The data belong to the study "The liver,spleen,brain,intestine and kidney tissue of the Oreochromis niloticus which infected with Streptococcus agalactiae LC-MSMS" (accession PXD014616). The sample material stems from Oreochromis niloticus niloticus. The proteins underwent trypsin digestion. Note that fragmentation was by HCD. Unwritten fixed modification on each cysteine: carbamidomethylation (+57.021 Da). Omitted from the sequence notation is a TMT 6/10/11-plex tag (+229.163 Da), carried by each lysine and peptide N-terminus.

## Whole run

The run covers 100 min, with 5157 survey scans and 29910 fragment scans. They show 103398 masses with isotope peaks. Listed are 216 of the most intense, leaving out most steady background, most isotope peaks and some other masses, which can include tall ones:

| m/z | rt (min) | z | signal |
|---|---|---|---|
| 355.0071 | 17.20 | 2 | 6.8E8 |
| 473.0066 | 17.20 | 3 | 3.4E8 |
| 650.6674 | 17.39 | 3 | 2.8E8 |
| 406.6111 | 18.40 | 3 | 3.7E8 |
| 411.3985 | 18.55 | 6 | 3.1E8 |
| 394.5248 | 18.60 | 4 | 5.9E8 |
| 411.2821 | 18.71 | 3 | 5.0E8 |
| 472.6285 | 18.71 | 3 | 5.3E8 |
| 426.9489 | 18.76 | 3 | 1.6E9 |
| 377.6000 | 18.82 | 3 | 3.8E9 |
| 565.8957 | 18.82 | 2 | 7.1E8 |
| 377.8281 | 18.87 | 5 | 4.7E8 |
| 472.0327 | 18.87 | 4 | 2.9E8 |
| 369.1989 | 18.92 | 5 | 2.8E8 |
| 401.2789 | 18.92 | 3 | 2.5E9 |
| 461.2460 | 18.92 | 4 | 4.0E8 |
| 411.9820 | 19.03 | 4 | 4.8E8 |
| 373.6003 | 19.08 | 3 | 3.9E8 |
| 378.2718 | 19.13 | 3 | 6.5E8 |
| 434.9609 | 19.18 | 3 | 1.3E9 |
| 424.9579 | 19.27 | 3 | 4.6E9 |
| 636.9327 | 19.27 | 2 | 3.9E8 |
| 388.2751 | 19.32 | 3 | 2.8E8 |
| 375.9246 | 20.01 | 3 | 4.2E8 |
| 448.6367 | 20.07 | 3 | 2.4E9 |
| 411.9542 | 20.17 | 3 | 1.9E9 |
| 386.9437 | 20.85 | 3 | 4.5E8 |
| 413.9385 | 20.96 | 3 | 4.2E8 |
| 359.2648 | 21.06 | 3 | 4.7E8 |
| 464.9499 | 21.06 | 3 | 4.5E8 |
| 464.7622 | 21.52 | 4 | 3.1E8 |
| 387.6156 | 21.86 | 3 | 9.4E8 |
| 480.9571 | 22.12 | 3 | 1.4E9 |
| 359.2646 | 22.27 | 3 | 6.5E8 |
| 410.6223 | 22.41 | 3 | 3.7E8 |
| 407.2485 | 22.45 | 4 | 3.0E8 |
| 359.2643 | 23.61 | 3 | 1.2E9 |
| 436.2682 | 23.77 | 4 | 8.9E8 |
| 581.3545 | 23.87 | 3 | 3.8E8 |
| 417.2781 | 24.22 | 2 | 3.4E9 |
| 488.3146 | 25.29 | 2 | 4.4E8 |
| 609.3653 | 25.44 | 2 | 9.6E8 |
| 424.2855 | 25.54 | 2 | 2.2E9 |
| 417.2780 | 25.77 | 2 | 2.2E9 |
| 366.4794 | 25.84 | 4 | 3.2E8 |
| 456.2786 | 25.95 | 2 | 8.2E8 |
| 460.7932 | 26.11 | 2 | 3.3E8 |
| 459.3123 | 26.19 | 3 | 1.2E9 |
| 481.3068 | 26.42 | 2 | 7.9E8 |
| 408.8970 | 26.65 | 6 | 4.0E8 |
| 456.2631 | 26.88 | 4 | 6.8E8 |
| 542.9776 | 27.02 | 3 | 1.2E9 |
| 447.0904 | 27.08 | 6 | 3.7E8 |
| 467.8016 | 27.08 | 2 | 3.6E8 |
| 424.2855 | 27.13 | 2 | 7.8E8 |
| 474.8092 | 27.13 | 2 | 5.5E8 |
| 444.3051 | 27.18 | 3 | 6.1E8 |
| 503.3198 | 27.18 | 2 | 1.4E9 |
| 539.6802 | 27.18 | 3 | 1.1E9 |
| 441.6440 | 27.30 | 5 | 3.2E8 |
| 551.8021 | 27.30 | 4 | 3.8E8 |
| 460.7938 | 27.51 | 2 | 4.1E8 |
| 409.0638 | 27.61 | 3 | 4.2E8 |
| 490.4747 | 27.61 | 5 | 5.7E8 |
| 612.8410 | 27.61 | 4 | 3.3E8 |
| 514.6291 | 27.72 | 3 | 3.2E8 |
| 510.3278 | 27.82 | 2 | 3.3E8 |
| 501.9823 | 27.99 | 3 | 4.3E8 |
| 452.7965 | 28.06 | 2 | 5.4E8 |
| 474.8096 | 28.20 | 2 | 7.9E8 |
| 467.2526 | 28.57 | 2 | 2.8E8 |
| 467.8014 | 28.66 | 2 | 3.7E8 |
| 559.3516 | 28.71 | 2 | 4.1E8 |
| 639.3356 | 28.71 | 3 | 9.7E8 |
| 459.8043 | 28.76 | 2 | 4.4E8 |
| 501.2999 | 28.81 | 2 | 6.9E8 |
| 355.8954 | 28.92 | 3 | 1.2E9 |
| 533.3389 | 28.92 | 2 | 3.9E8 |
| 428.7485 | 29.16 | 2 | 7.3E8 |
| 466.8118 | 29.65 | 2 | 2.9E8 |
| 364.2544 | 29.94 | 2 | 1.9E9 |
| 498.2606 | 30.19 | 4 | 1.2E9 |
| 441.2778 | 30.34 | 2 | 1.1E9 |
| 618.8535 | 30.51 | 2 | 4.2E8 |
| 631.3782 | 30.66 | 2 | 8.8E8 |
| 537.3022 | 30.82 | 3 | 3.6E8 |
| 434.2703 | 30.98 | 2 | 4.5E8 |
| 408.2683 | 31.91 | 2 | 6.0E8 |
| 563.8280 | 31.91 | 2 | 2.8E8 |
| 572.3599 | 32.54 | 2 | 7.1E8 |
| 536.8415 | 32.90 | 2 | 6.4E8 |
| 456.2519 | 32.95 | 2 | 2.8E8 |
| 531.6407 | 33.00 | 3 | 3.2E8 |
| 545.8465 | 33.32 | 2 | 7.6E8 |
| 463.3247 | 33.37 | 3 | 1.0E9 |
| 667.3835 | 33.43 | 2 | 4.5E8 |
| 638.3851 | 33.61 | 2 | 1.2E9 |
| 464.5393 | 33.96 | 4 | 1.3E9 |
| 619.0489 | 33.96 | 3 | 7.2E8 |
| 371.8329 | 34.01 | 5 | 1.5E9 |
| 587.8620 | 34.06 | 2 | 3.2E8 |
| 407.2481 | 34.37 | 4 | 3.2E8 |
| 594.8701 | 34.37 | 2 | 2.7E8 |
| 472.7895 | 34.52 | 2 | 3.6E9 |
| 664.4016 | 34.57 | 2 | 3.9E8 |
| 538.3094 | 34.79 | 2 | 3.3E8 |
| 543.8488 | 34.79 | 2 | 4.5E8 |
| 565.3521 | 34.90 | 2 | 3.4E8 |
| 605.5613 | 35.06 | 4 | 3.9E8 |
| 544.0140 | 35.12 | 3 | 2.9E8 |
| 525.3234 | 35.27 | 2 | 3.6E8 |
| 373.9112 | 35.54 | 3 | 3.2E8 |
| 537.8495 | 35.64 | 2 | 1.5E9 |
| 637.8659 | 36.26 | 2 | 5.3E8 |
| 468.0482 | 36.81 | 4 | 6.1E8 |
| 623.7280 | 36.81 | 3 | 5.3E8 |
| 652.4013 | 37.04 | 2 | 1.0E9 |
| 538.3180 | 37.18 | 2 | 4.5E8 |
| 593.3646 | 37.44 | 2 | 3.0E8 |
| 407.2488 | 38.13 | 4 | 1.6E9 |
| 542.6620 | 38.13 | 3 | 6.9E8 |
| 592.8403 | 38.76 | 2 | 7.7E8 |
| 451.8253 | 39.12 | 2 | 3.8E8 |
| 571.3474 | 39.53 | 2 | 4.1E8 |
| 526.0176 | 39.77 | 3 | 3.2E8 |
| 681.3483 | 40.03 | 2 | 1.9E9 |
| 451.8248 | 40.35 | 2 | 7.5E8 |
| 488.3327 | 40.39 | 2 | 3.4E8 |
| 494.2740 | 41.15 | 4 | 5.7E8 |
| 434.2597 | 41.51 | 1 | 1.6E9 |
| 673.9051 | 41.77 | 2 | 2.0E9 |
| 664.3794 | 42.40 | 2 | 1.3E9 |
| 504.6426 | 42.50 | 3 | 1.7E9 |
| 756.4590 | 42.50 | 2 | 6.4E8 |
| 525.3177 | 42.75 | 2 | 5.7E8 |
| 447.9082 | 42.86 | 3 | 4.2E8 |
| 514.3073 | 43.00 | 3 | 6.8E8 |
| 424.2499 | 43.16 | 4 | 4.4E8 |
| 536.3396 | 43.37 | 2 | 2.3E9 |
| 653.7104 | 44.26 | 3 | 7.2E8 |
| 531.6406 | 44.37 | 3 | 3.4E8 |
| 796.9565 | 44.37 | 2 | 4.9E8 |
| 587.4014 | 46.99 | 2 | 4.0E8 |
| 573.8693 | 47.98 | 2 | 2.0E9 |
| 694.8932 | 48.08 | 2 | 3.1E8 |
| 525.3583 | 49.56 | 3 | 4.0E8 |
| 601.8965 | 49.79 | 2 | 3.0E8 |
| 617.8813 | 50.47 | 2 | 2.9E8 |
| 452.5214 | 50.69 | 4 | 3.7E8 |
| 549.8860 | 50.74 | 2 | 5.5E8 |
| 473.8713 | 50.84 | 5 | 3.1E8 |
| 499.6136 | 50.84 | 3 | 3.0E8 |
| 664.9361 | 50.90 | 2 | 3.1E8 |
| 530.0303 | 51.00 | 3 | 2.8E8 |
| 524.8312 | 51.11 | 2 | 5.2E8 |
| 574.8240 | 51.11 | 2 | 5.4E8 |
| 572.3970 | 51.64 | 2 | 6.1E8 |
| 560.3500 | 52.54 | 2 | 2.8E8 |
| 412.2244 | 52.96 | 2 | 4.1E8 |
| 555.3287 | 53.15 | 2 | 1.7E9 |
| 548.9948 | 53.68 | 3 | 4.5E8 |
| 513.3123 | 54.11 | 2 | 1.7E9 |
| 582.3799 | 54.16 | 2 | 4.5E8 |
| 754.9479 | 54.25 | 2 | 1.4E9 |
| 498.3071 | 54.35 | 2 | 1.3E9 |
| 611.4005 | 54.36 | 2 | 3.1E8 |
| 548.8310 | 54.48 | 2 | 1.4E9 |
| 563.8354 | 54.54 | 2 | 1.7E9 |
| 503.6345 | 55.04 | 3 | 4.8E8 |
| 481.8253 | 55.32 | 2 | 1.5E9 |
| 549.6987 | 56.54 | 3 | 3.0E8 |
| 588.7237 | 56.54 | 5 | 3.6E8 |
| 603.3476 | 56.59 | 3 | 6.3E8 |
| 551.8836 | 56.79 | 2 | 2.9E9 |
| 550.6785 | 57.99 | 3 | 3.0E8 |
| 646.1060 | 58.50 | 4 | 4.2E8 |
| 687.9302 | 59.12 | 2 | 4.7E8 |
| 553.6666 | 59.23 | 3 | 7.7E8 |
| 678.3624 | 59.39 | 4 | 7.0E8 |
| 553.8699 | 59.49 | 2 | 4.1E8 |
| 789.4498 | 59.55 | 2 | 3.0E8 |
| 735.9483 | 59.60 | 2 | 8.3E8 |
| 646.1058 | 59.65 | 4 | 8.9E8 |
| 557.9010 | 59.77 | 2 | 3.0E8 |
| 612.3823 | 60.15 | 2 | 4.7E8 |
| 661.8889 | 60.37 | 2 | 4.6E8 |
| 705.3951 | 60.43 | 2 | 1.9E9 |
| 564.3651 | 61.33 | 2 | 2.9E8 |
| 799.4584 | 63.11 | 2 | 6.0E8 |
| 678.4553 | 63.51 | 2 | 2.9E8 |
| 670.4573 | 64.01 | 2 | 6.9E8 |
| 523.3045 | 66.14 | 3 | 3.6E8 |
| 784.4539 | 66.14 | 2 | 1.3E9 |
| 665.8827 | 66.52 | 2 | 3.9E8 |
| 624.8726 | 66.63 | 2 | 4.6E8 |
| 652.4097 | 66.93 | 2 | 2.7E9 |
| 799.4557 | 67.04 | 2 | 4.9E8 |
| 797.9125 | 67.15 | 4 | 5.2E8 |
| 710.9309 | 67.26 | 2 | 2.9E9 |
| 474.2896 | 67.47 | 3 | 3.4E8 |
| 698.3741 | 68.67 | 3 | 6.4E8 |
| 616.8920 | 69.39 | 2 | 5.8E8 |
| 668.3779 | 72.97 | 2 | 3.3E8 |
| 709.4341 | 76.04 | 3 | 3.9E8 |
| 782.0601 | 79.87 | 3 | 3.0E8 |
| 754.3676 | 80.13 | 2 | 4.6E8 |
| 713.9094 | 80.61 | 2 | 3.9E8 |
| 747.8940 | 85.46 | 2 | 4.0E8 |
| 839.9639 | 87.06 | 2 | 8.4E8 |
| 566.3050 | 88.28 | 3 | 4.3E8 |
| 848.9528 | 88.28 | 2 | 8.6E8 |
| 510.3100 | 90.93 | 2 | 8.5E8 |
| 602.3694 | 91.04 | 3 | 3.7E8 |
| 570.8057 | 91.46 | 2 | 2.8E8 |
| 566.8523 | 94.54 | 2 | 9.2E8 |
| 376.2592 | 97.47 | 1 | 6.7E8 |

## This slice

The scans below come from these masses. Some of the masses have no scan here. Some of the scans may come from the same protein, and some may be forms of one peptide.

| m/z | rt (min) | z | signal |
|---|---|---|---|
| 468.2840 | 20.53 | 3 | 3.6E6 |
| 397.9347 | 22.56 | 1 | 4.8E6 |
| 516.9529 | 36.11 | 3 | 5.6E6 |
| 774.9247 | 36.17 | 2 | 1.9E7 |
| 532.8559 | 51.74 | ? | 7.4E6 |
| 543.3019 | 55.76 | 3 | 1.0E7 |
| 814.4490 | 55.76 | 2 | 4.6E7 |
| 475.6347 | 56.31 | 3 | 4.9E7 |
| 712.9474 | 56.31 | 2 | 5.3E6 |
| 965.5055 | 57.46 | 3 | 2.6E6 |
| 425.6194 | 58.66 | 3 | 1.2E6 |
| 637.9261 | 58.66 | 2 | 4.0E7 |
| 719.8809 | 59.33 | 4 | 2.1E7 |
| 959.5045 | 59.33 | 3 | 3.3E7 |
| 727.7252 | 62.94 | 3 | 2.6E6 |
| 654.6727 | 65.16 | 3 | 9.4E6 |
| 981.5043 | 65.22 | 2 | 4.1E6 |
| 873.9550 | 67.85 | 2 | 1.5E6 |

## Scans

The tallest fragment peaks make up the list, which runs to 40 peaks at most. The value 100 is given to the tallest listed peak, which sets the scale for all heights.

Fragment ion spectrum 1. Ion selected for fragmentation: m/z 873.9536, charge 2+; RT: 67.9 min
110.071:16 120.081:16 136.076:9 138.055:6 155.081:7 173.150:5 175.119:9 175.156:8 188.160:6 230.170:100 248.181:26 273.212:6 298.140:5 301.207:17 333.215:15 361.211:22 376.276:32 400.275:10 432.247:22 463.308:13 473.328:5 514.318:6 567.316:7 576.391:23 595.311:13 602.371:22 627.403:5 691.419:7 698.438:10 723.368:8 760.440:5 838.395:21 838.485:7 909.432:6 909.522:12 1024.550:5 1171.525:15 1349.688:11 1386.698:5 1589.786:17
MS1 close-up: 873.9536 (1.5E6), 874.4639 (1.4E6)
Peptide candidates:
1. MAYQDAFDISK - strong
Source protein: Tyrosine 3-monooxygenase/tryptophan 5-monooxygenase activation protein, beta polypeptide a (YWHAB, A0A669C4V7)
Marked peaks:
230.17 → whole tag
376.28 → y1
576.39 → y3
361.21 → b1
432.25 → b2
838.40 → b5
120.08 → imm(F)
1171.53 → b8
333.22 → a1
595.31 → b3
463.31 → y2
909.52 → y6
136.08 → imm(Y)
723.37 → b4
838.49 → y5
567.32 → a3
691.42 → y4
909.43 → b6
1386.70 → y10
1024.55 → y7

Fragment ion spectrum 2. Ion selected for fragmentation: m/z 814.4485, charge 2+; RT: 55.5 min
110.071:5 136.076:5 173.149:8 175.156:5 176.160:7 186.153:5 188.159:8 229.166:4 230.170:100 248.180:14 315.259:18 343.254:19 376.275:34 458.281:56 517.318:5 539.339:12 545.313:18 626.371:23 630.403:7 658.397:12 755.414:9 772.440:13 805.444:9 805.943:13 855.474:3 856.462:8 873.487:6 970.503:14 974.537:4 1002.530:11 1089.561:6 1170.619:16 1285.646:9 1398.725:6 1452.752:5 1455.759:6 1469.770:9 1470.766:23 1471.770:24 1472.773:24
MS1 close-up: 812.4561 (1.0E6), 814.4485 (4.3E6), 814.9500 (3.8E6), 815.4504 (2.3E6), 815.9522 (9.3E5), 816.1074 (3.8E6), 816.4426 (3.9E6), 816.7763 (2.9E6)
Peptide candidates:
1. LDSLNTESYK - very strong
Source protein: a variant or close relative of Tyrosine 3-monooxygenase/tryptophan 5-monooxygenase activation protein, beta polypeptide a (YWHAB, A0A669C4V7)
Marked peaks:
230.17 → whole tag
458.28 → b2
376.28 → y1
626.37 → y3
343.25 → b1
315.26 → a1
545.31 → b3
1170.62 → y8
970.50 → y6
805.94 → precursor-NH3 2+
772.44 → b5
539.34 → y2
658.40 → b4
1002.53 → b7
805.44 → precursor-H2O 2+
1285.65 → y9
755.41 → y4
856.46 → y5
630.40 → a4
873.49 → b6
1089.56 → b8
517.32 → a3
136.08 → imm(Y)
974.54 → a7
855.47 → b6-H2O

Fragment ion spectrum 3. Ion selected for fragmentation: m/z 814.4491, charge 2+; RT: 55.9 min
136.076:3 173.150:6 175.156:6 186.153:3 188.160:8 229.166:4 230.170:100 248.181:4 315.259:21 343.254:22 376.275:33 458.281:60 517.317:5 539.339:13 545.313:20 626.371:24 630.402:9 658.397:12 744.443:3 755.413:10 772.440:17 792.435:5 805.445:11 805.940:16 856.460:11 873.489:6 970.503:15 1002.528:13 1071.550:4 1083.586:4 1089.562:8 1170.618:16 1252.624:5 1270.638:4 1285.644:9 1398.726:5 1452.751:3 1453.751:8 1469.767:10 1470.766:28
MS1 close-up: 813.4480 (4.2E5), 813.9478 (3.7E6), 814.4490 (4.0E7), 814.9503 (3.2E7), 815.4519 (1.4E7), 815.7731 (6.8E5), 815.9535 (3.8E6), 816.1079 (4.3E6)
Same precursor as scan 2 and at about the same time. The peaks in common include scan 2's y1, y2, y3, y4, y5, y6, y8 and y9.
Peptide candidates:
1. LDSLNTESYK - very strong
Source protein: a variant or close relative of Tyrosine 3-monooxygenase/tryptophan 5-monooxygenase activation protein, beta polypeptide a (YWHAB, A0A669C4V7)
Marked peaks:
230.17 → whole tag
458.28 → b2
376.28 → y1
626.37 → y3
343.25 → b1
315.26 → a1
545.31 → b3
772.44 → b5
805.94 → precursor-NH3 2+
1170.62 → y8
970.50 → y6
539.34 → y2
1002.53 → b7
658.40 → b4
805.45 → precursor-H2O 2+
856.46 → y5
755.41 → y4
1285.64 → y9
630.40 → a4
1089.56 → b8
873.49 → b6
517.32 → a3
1252.62 → b9
1083.59 → y7
1071.55 → b8-H2O
136.08 → imm(Y)
744.44 → a5

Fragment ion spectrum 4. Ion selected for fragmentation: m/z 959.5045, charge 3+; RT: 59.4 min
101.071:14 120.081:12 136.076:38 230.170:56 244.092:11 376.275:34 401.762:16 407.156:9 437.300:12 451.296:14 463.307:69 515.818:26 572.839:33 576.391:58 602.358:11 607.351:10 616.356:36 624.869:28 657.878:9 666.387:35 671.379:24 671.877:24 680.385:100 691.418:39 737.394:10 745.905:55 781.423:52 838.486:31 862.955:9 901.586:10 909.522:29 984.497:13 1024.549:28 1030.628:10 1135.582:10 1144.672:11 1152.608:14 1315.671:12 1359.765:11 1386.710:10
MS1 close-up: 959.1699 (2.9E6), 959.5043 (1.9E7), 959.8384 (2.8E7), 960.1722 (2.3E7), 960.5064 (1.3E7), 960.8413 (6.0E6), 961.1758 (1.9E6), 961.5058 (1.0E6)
Against scan 1, this peptide measures about 1129.60 Da heavier. Recurring here: scan 1's y1, y2, y3, y4, y5, y6, y7 and y10.
Peptide candidates:
1. KNTVENSQMAYQDAFDISK - very strong
Source protein: Tyrosine 3-monooxygenase/tryptophan 5-monooxygenase activation protein, beta polypeptide a (YWHAB, A0A669C4V7)
Marked peaks:
680.39 → b8 2+
463.31 → y2
576.39 → y3
230.17 → whole tag
745.91 → b9 2+
781.42 → b10 2+
691.42 → y4
136.08 → imm(Y)
616.36 → b7 2+
376.28 → y1
572.84 → b6 2+
838.49 → y5
909.52 → y6
1024.55 → y7
515.82 → b5 2+
671.88 → b8-NH3 2+
671.38 → b8-H2O 2+
401.76 → b3 2+
1152.61 → y8
101.07 → imm(Q)
451.30 → b4 2+
984.50 → b13 2+
120.08 → imm(F)
1315.67 → y9
1144.67 → b6
244.09 → EN internal
1359.77 → b8
1030.63 → b5
1135.58 → y8-NH3
607.35 → b7-H2O 2+
737.39 → b9-NH3 2+
901.59 → b4
1386.71 → y10
862.96 → b11 2+
407.16 → YQD internal

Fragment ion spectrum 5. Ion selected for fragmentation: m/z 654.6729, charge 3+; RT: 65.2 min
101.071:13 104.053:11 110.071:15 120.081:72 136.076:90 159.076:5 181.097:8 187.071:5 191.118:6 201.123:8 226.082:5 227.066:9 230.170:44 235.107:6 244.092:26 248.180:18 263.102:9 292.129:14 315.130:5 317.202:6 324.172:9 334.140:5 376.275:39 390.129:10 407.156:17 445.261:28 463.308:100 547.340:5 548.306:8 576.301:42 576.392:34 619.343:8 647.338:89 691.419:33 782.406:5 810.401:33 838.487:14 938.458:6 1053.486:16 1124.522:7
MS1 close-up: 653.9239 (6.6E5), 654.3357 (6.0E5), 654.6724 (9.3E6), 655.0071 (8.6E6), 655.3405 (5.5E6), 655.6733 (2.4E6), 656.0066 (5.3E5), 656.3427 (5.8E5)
Against scan 1, the neutral mass is about 215.10 Da heavier. The peaks in common include scan 1's y1, y2, y3, y4 and y5. Shifted by that mass: scan 1's b1 to 576.30 (b3 here), b2 to 647.34 (b4 here), b3 to 810.40 (b5 here), b4 to 938.46 (b6 here), b5 to 1053.49 (b7 here).
Peptide candidates:
1. SQMAYQDAFDISK - very strong
Source protein: Tyrosine 3-monooxygenase/tryptophan 5-monooxygenase activation protein, beta polypeptide a (YWHAB, A0A669C4V7)
Marked peaks:
463.31 → y2
136.08 → imm(Y)
647.34 → b4
120.08 → imm(F)
230.17 → whole tag
576.30 → b3
376.28 → y1
576.39 → y3
691.42 → y4
810.40 → b5
445.26 → b2
244.09 → QD internal
407.16 → YQD internal
1053.49 → b7
838.49 → y5
292.13 → YQ internal
101.07 → imm(Q)
104.05 → imm(M)
263.10 → FD internal
619.34 → a4
548.31 → a3
201.12 → IS internal
1124.52 → b8
235.11 → AY internal
317.20 → b1
938.46 → b6
782.41 → a5
315.13 → QDA internal
159.08 → DA-CO internal
187.07 → DA internal
334.14 → DAF internal

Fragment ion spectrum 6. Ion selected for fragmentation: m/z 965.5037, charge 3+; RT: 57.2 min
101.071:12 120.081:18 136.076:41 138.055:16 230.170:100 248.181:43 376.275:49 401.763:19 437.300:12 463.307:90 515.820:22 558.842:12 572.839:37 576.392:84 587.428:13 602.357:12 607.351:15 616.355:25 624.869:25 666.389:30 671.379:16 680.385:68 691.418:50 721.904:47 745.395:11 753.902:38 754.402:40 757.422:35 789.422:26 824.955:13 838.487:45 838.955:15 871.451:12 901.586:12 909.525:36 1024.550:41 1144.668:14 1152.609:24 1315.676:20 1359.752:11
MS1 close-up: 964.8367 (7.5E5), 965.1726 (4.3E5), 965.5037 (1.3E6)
Peptide candidates:
1. KNTVENSQM[Oxidation]AYQDAFDISK as its M+2 isotope - very strong
Source protein: Tyrosine 3-monooxygenase/tryptophan 5-monooxygenase activation protein, beta polypeptide a (YWHAB, A0A669C4V7)
Marked peaks:
230.17 → whole tag
463.31 → y2
576.39 → y3
680.39 → b8 2+
691.42 → y4
376.28 → y1
838.49 → y5
1024.55 → y7
136.08 → imm(Y)
754.40 → b9 2+ isotope
753.90 → b9 2+
572.84 → b6 2+
909.53 → y6
789.42 → b10 2+
616.36 → b7 2+
1152.61 → y8
515.82 → b5 2+
1315.68 → y9
401.76 → b3 2+
120.08 → imm(F)
671.38 → b8-H2O 2+
607.35 → b7-H2O 2+
1144.67 → b6
587.43 → b1
901.59 → b4
101.07 → imm(Q)
745.40 → b9-NH3 2+
1359.75 → b8

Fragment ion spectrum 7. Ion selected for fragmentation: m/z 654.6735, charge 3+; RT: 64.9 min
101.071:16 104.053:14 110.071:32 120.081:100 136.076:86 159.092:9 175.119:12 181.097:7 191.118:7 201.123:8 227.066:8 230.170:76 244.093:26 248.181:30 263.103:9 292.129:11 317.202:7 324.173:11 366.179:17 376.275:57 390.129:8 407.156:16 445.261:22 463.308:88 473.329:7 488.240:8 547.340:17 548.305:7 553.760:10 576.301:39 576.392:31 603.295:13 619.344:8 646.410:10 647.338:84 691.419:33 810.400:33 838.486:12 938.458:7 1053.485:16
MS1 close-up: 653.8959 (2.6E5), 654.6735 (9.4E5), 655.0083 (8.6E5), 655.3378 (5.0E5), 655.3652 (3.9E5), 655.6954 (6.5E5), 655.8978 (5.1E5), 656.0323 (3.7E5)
The same precursor as scan 5 and at about the same time. Recurring here: that scan's b5, b6, b7, y1, y2, y3, y4 and y5.
Peptide candidates:
1. SQMAYQDAFDISK - very strong
Source protein: Tyrosine 3-monooxygenase/tryptophan 5-monooxygenase activation protein, beta polypeptide a (YWHAB, A0A669C4V7)
Marked peaks:
120.08 → imm(F)
463.31 → y2
136.08 → imm(Y)
647.34 → b4
230.17 → whole tag
376.28 → y1
576.30 → b3
810.40 → b5
691.42 → y4
576.39 → y3
244.09 → QD internal
445.26 → b2
101.07 → imm(Q)
407.16 → YQD internal
1053.49 → b7
104.05 → imm(M)
838.49 → y5
292.13 → YQ internal
263.10 → FD internal
619.34 → a4
201.12 → IS internal
938.46 → b6
548.31 → a3
317.20 → b1

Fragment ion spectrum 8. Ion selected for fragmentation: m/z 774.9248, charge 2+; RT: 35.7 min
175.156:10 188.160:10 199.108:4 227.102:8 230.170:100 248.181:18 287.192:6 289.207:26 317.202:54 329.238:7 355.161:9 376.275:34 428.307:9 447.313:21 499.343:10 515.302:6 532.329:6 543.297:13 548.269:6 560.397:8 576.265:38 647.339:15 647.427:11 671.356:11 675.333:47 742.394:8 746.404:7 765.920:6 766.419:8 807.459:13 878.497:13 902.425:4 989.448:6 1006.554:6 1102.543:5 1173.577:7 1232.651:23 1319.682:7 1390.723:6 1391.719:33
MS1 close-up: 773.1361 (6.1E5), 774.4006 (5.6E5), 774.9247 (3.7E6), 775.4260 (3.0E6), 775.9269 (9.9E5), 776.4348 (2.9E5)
Peptide candidates:
1. SPEQACSLAK - very strong
Source protein: Tyrosine 3-monooxygenase/tryptophan 5-monooxygenase activation protein, beta polypeptide a (YWHAB, A0A669C4V7)
Marked peaks:
230.17 → whole tag
317.20 → b1
376.28 → y1
289.21 → a1
1232.65 → y9
447.31 → y2
543.30 → b3
807.46 → y5
878.50 → y6
671.36 → b4
647.43 → y4
355.16 → PEQ internal
742.39 → b5
560.40 → y3
766.42 → precursor-NH3 2+
227.10 → PE internal
1173.58 → b9
765.92 → precursor-H2O 2+
515.30 → a3
1006.55 → y7
989.45 → b7
1102.54 → b8
199.11 → PE-CO internal
902.43 → b6

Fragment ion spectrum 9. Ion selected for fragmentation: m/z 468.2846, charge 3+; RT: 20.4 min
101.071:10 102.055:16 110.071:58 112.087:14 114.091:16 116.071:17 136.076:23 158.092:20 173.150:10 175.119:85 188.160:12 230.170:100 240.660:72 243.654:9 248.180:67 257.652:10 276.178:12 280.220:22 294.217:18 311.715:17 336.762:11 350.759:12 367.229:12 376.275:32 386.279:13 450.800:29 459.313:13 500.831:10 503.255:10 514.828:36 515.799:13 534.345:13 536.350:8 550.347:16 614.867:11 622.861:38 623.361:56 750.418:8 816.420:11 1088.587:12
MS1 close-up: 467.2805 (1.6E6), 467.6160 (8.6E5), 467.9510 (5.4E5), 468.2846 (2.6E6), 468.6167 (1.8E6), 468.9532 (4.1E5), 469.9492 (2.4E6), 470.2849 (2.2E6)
Peptide candidates:
1. KLAEQAER - very strong
Source protein: Tyrosine 3-monooxygenase/tryptophan 5-monooxygenase activation protein, beta polypeptide a (YWHAB, A0A669C4V7)
Marked peaks:
230.17 → whole tag
175.12 → y1
514.83 → b5 2+
450.80 → b4 2+
158.09 → y1-NH3
294.22 → b1 2+
102.06 → imm(E)
550.35 → b6 2+
112.09 → imm(R-NH3)
386.28 → b3 2+
350.76 → b2 2+
816.42 → y7
614.87 → b7 2+
101.07 → imm(Q)
503.26 → y4

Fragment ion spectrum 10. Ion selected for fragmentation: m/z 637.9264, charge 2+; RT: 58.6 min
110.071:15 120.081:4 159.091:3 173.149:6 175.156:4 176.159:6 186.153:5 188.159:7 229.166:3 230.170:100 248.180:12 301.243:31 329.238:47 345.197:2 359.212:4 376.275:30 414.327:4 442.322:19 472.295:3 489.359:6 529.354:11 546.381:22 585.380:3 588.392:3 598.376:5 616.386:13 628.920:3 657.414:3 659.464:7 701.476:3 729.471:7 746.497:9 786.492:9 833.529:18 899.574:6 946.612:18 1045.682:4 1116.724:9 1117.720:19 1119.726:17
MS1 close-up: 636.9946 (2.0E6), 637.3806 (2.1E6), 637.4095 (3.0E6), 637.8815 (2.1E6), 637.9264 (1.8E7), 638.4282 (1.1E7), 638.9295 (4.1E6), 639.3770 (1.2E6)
Peptide candidates:
1. VISSIGLK - very strong
Source protein: a variant or close relative of Tyrosine 3-monooxygenase/tryptophan 5-monooxygenase activation protein, beta polypeptide a (YWHAB, A0A669C4V7)
Marked peaks:
230.17 → whole tag
329.24 → b1
301.24 → a1
376.28 → y1
546.38 → y3
442.32 → b2
833.53 → y6
946.61 → y7
616.39 → b4
529.35 → b3
786.49 → b6
746.50 → y5
659.46 → y4
729.47 → b5
489.36 → y2
899.57 → b7
598.38 → b4-H2O
414.33 → a2
701.48 → a5
588.39 → a4
628.92 → precursor-H2O 2+

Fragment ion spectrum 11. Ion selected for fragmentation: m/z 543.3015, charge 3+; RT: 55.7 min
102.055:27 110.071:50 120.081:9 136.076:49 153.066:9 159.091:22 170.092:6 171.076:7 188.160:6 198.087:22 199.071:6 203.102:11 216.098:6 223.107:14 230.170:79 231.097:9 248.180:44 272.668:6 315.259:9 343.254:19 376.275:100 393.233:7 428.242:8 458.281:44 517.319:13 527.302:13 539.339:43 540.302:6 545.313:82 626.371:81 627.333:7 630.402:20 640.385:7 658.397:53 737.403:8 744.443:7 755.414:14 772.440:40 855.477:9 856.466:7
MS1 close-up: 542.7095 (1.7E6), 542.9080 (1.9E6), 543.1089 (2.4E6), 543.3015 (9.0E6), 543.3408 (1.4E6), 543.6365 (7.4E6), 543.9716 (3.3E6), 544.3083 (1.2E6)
The same neutral mass as scan 2, in a different charge state and at about the same time. Shared peaks include scan 2's b3, b4, b5, y1, y2, y3, y4 and y5.
Peptide candidates:
1. LDSLNTESYK - very strong
Source protein: a variant or close relative of Tyrosine 3-monooxygenase/tryptophan 5-monooxygenase activation protein, beta polypeptide a (YWHAB, A0A669C4V7)
Marked peaks:
376.28 → y1
545.31 → b3
626.37 → y3
230.17 → whole tag
658.40 → b4
136.08 → imm(Y)
458.28 → b2
539.34 → y2
772.44 → b5
102.06 → imm(E)
198.09 → NT-H2O internal
630.40 → a4
343.25 → b1
755.41 → y4
527.30 → b3-H2O
517.32 → a3
203.10 → TE-CO internal
315.26 → a1
855.48 → b6-H2O
231.10 → TE internal
737.40 → y4-H2O
856.47 → y5
744.44 → a5
640.39 → b4-H2O
216.10 → NT internal

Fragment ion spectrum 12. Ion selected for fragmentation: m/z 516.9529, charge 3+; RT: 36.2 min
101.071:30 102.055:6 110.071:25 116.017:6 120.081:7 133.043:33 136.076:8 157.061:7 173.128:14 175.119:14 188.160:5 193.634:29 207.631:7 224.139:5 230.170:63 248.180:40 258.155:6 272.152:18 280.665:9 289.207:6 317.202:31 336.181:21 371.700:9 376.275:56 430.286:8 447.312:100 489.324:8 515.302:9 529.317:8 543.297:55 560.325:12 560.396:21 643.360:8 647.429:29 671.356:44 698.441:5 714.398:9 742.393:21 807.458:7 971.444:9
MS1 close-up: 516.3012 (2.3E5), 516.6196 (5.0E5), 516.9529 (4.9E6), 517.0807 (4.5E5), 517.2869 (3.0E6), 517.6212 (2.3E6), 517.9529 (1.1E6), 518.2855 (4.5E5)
The same neutral mass as scan 8, at another charge. Recurring here: that scan's b3, b4, b5, y1, y2, y3, y4 and y5.
Peptide candidates:
1. SPEQACSLAK - very strong
Source protein: Tyrosine 3-monooxygenase/tryptophan 5-monooxygenase activation protein, beta polypeptide a (YWHAB, A0A669C4V7)
Marked peaks:
447.31 → y2
230.17 → whole tag
376.28 → y1
543.30 → b3
671.36 → b4
133.04 → imm(C(cam))
317.20 → b1
101.07 → imm(Q)
647.43 → y4
742.39 → b5
560.40 → y3
515.30 → a3
714.40 → a5
971.44 → b7-H2O
430.29 → y2-NH3
643.36 → a4
807.46 → y5
102.06 → imm(E)
289.21 → a1

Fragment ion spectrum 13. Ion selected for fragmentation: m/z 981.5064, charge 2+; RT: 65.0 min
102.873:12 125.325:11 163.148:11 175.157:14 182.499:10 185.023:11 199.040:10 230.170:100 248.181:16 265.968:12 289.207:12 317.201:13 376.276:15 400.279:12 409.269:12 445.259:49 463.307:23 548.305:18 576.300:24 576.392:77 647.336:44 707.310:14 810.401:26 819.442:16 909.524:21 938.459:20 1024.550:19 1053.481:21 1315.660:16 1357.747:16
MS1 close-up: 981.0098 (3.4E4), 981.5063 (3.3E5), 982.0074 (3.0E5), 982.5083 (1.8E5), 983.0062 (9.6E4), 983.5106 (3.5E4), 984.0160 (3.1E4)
Same neutral mass as scan 7, at another charge and at about the same time. Shared peaks include that scan's b3, b4, b5, b6, b7, y1, y2 and y3.
Peptide candidates:
1. SQMAYQDAFDISK - very strong
Source protein: Tyrosine 3-monooxygenase/tryptophan 5-monooxygenase activation protein, beta polypeptide a (YWHAB, A0A669C4V7)
Marked peaks:
230.17 → whole tag
576.39 → y3
445.26 → b2
647.34 → b4
810.40 → b5
576.30 → b3
463.31 → y2
909.52 → y6
1053.48 → b7
938.46 → b6
1024.55 → y7
548.31 → a3
1315.66 → y9
376.28 → y1
317.20 → b1
289.21 → a1

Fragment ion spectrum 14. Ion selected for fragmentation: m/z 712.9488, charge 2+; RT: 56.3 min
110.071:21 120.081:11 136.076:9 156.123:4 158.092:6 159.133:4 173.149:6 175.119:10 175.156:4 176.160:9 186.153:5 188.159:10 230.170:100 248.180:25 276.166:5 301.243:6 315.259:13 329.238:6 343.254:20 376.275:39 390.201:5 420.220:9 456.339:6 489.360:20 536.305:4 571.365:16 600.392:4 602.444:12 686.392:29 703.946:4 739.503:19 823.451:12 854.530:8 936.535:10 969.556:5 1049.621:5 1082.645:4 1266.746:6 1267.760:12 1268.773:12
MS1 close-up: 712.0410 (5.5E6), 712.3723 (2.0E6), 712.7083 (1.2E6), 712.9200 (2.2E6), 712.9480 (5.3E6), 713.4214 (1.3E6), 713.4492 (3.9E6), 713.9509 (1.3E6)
Peptide candidates:
1. LLDDHLIK - very strong
Source protein: a variant or close relative of Tyrosine 3-monooxygenase/tryptophan 5-monooxygenase activation protein, beta polypeptide a (YWHAB, A0A669C4V7)
Marked peaks:
230.17 → whole tag
376.28 → y1
686.39 → b4
110.07 → imm(H)
489.36 → y2
343.25 → b1
739.50 → y4
571.37 → b3
315.26 → a1
823.45 → b5
602.44 → y3
936.54 → b6
854.53 → y5
456.34 → b2
969.56 → y6
1049.62 → b7
1082.65 → y7
703.95 → precursor-H2O 2+

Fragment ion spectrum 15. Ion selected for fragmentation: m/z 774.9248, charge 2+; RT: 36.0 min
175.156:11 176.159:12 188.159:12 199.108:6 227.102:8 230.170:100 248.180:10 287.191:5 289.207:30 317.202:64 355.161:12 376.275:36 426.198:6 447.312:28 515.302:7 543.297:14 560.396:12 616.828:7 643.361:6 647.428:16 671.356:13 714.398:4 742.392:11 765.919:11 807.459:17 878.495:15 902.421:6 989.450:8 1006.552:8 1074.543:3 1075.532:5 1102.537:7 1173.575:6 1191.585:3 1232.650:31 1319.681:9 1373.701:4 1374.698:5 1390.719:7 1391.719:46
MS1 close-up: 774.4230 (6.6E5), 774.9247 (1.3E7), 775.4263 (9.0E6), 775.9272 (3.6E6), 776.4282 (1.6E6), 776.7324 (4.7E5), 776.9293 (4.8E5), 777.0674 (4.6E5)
The same precursor as scan 8 and at about the same time. Shared peaks include that scan's y1, y2, y3, y4, y5, y6, y7 and y9.
Peptide candidates:
1. SPEQACSLAK - very strong
Source protein: Tyrosine 3-monooxygenase/tryptophan 5-monooxygenase activation protein, beta polypeptide a (YWHAB, A0A669C4V7)
Marked peaks:
230.17 → whole tag
317.20 → b1
376.28 → y1
1232.65 → y9
289.21 → a1
447.31 → y2
807.46 → y5
647.43 → y4
878.50 → y6
543.30 → b3
671.36 → b4
560.40 → y3
355.16 → PEQ internal
765.92 → precursor-H2O 2+
742.39 → b5
1006.55 → y7
227.10 → PE internal
989.45 → b7
616.83 → y9 2+
1102.54 → b8
515.30 → a3
643.36 → a4
902.42 → b6
1173.58 → b9
426.20 → PEQA internal
199.11 → PE-CO internal
714.40 → a5
1074.54 → a8

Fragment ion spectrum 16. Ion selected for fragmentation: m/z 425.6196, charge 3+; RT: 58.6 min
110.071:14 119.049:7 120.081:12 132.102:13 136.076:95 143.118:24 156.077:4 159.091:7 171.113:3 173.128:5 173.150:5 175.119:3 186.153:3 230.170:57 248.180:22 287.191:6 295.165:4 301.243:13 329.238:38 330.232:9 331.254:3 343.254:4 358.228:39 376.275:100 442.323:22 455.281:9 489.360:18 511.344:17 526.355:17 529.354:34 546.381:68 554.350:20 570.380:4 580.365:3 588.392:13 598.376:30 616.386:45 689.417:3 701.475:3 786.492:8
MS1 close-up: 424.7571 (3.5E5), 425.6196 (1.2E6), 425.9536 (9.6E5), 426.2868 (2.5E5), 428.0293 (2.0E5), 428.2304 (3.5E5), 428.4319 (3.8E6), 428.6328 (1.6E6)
Same neutral mass as scan 10, at another charge and at about the same time. Recurring here: scan 10's b1, b2, b3, b4, b6, y1, y2 and y3.
Peptide candidates:
1. VISSIGLK - very strong
Source protein: a variant or close relative of Tyrosine 3-monooxygenase/tryptophan 5-monooxygenase activation protein, beta polypeptide a (YWHAB, A0A669C4V7)
Marked peaks:
376.28 → y1
546.38 → y3
230.17 → whole tag
616.39 → b4
329.24 → b1
529.35 → b3
598.38 → b4-H2O
143.12 → IG-CO internal
442.32 → b2
489.36 → y2
511.34 → b3-H2O
588.39 → a4
301.24 → a1
330.23 → y4 2+
786.49 → b6
171.11 → IG internal

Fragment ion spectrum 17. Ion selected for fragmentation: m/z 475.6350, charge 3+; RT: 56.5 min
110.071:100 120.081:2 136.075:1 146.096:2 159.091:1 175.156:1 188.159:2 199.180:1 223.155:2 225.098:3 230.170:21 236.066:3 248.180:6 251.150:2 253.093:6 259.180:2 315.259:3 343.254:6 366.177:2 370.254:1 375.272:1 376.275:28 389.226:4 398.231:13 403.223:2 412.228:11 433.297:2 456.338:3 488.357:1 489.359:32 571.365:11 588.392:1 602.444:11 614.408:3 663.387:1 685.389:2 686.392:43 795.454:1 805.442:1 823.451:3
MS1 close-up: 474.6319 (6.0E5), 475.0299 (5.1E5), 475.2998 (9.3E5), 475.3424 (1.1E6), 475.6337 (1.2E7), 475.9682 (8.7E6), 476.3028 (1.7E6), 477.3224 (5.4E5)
The same neutral mass as scan 14, in a different charge state and at about the same time. Shared peaks include scan 14's b1, b2, b3, b4, b5, y1, y2 and y3.
Peptide candidates:
1. LLDDHLIK - very strong
Source protein: a variant or close relative of Tyrosine 3-monooxygenase/tryptophan 5-monooxygenase activation protein, beta polypeptide a (YWHAB, A0A669C4V7)
Marked peaks:
110.07 → imm(H)
686.39 → b4
489.36 → y2
376.28 → y1
230.17 → whole tag
602.44 → y3
571.37 → b3
412.23 → b5 2+
343.25 → b1
253.09 → DH internal
315.26 → a1
823.45 → b5
456.34 → b2
225.10 → DH-CO internal
403.22 → b5-H2O 2+
223.16 → HL-CO internal
251.15 → HL internal
366.18 → DHL internal
795.45 → a5
370.25 → y4 2+
805.44 → b5-H2O

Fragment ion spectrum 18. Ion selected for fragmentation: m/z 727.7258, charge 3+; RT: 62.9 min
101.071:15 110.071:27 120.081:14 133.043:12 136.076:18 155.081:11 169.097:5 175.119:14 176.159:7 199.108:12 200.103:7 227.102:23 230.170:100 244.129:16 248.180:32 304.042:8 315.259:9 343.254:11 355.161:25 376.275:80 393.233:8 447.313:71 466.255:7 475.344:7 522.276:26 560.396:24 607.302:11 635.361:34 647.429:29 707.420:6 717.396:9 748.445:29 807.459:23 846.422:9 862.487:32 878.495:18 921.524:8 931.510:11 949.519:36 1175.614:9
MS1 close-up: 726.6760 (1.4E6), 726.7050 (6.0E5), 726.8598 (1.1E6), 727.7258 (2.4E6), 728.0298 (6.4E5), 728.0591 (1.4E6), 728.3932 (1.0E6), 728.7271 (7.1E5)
Relative to scan 12, this peptide measures about 632.32 Da heavier. Recurring here: that scan's y1, y2, y3, y4 and y5. Moved by the same mass: scan 12's b1 to 949.52 (b6 here), b3 to 1175.61 (b8 here).
Peptide candidates:
1. YEILNSPEQACSLAK - very strong
Source protein: Tyrosine 3-monooxygenase/tryptophan 5-monooxygenase activation protein, beta polypeptide a (YWHAB, A0A669C4V7)
Marked peaks:
230.17 → whole tag
376.28 → y1
447.31 → y2
949.52 → b6
635.36 → b3
862.49 → b5
748.45 → b4
647.43 → y4
522.28 → b2
355.16 → PEQ internal
560.40 → y3
227.10 → PE internal
807.46 → y5
136.08 → imm(Y)
878.50 → y6
101.07 → imm(Q)
199.11 → PE-CO internal
133.04 → imm(C(cam))
931.51 → b6-H2O
1175.61 → b8
921.52 → a6
393.23 → b1
200.10 → QA internal

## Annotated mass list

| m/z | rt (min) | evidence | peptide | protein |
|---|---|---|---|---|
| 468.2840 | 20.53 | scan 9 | KLAEQAER | YWHAB |
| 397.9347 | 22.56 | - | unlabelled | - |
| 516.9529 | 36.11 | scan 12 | SPEQACSLAK | YWHAB |
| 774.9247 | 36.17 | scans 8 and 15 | SPEQACSLAK | YWHAB |
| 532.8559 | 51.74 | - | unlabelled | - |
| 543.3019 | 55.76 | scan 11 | LDSLNTESYK | a variant or close relative of YWHAB |
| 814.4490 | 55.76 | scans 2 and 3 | LDSLNTESYK | a variant or close relative of YWHAB |
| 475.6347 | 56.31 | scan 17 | LLDDHLIK | a variant or close relative of YWHAB |
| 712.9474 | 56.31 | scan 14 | LLDDHLIK | a variant or close relative of YWHAB |
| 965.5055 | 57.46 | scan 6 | KNTVENSQM[Oxidation]AYQDAFDISK as its M+2 isotope | YWHAB |
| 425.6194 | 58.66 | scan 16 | VISSIGLK | a variant or close relative of YWHAB |
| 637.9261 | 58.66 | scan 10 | VISSIGLK | a variant or close relative of YWHAB |
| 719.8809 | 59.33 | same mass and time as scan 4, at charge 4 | KNTVENSQMAYQDAFDISK | YWHAB |
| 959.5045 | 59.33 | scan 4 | KNTVENSQMAYQDAFDISK | YWHAB |
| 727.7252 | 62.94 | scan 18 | YEILNSPEQACSLAK | YWHAB |
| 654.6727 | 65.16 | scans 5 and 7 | SQMAYQDAFDISK | YWHAB |
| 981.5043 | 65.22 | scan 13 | SQMAYQDAFDISK | YWHAB |
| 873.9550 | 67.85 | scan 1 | MAYQDAFDISK | YWHAB |

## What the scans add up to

- Scans 1, 2, 3, 4, 5, 6, 7, 8, 9, 10, 11, 12, 13, 14, 15, 16, 17 and 18: 9 peptides of Tyrosine 3-monooxygenase/tryptophan 5-monooxygenase activation protein, beta polypeptide a (YWHAB, A0A669C4V7) or of its close relatives.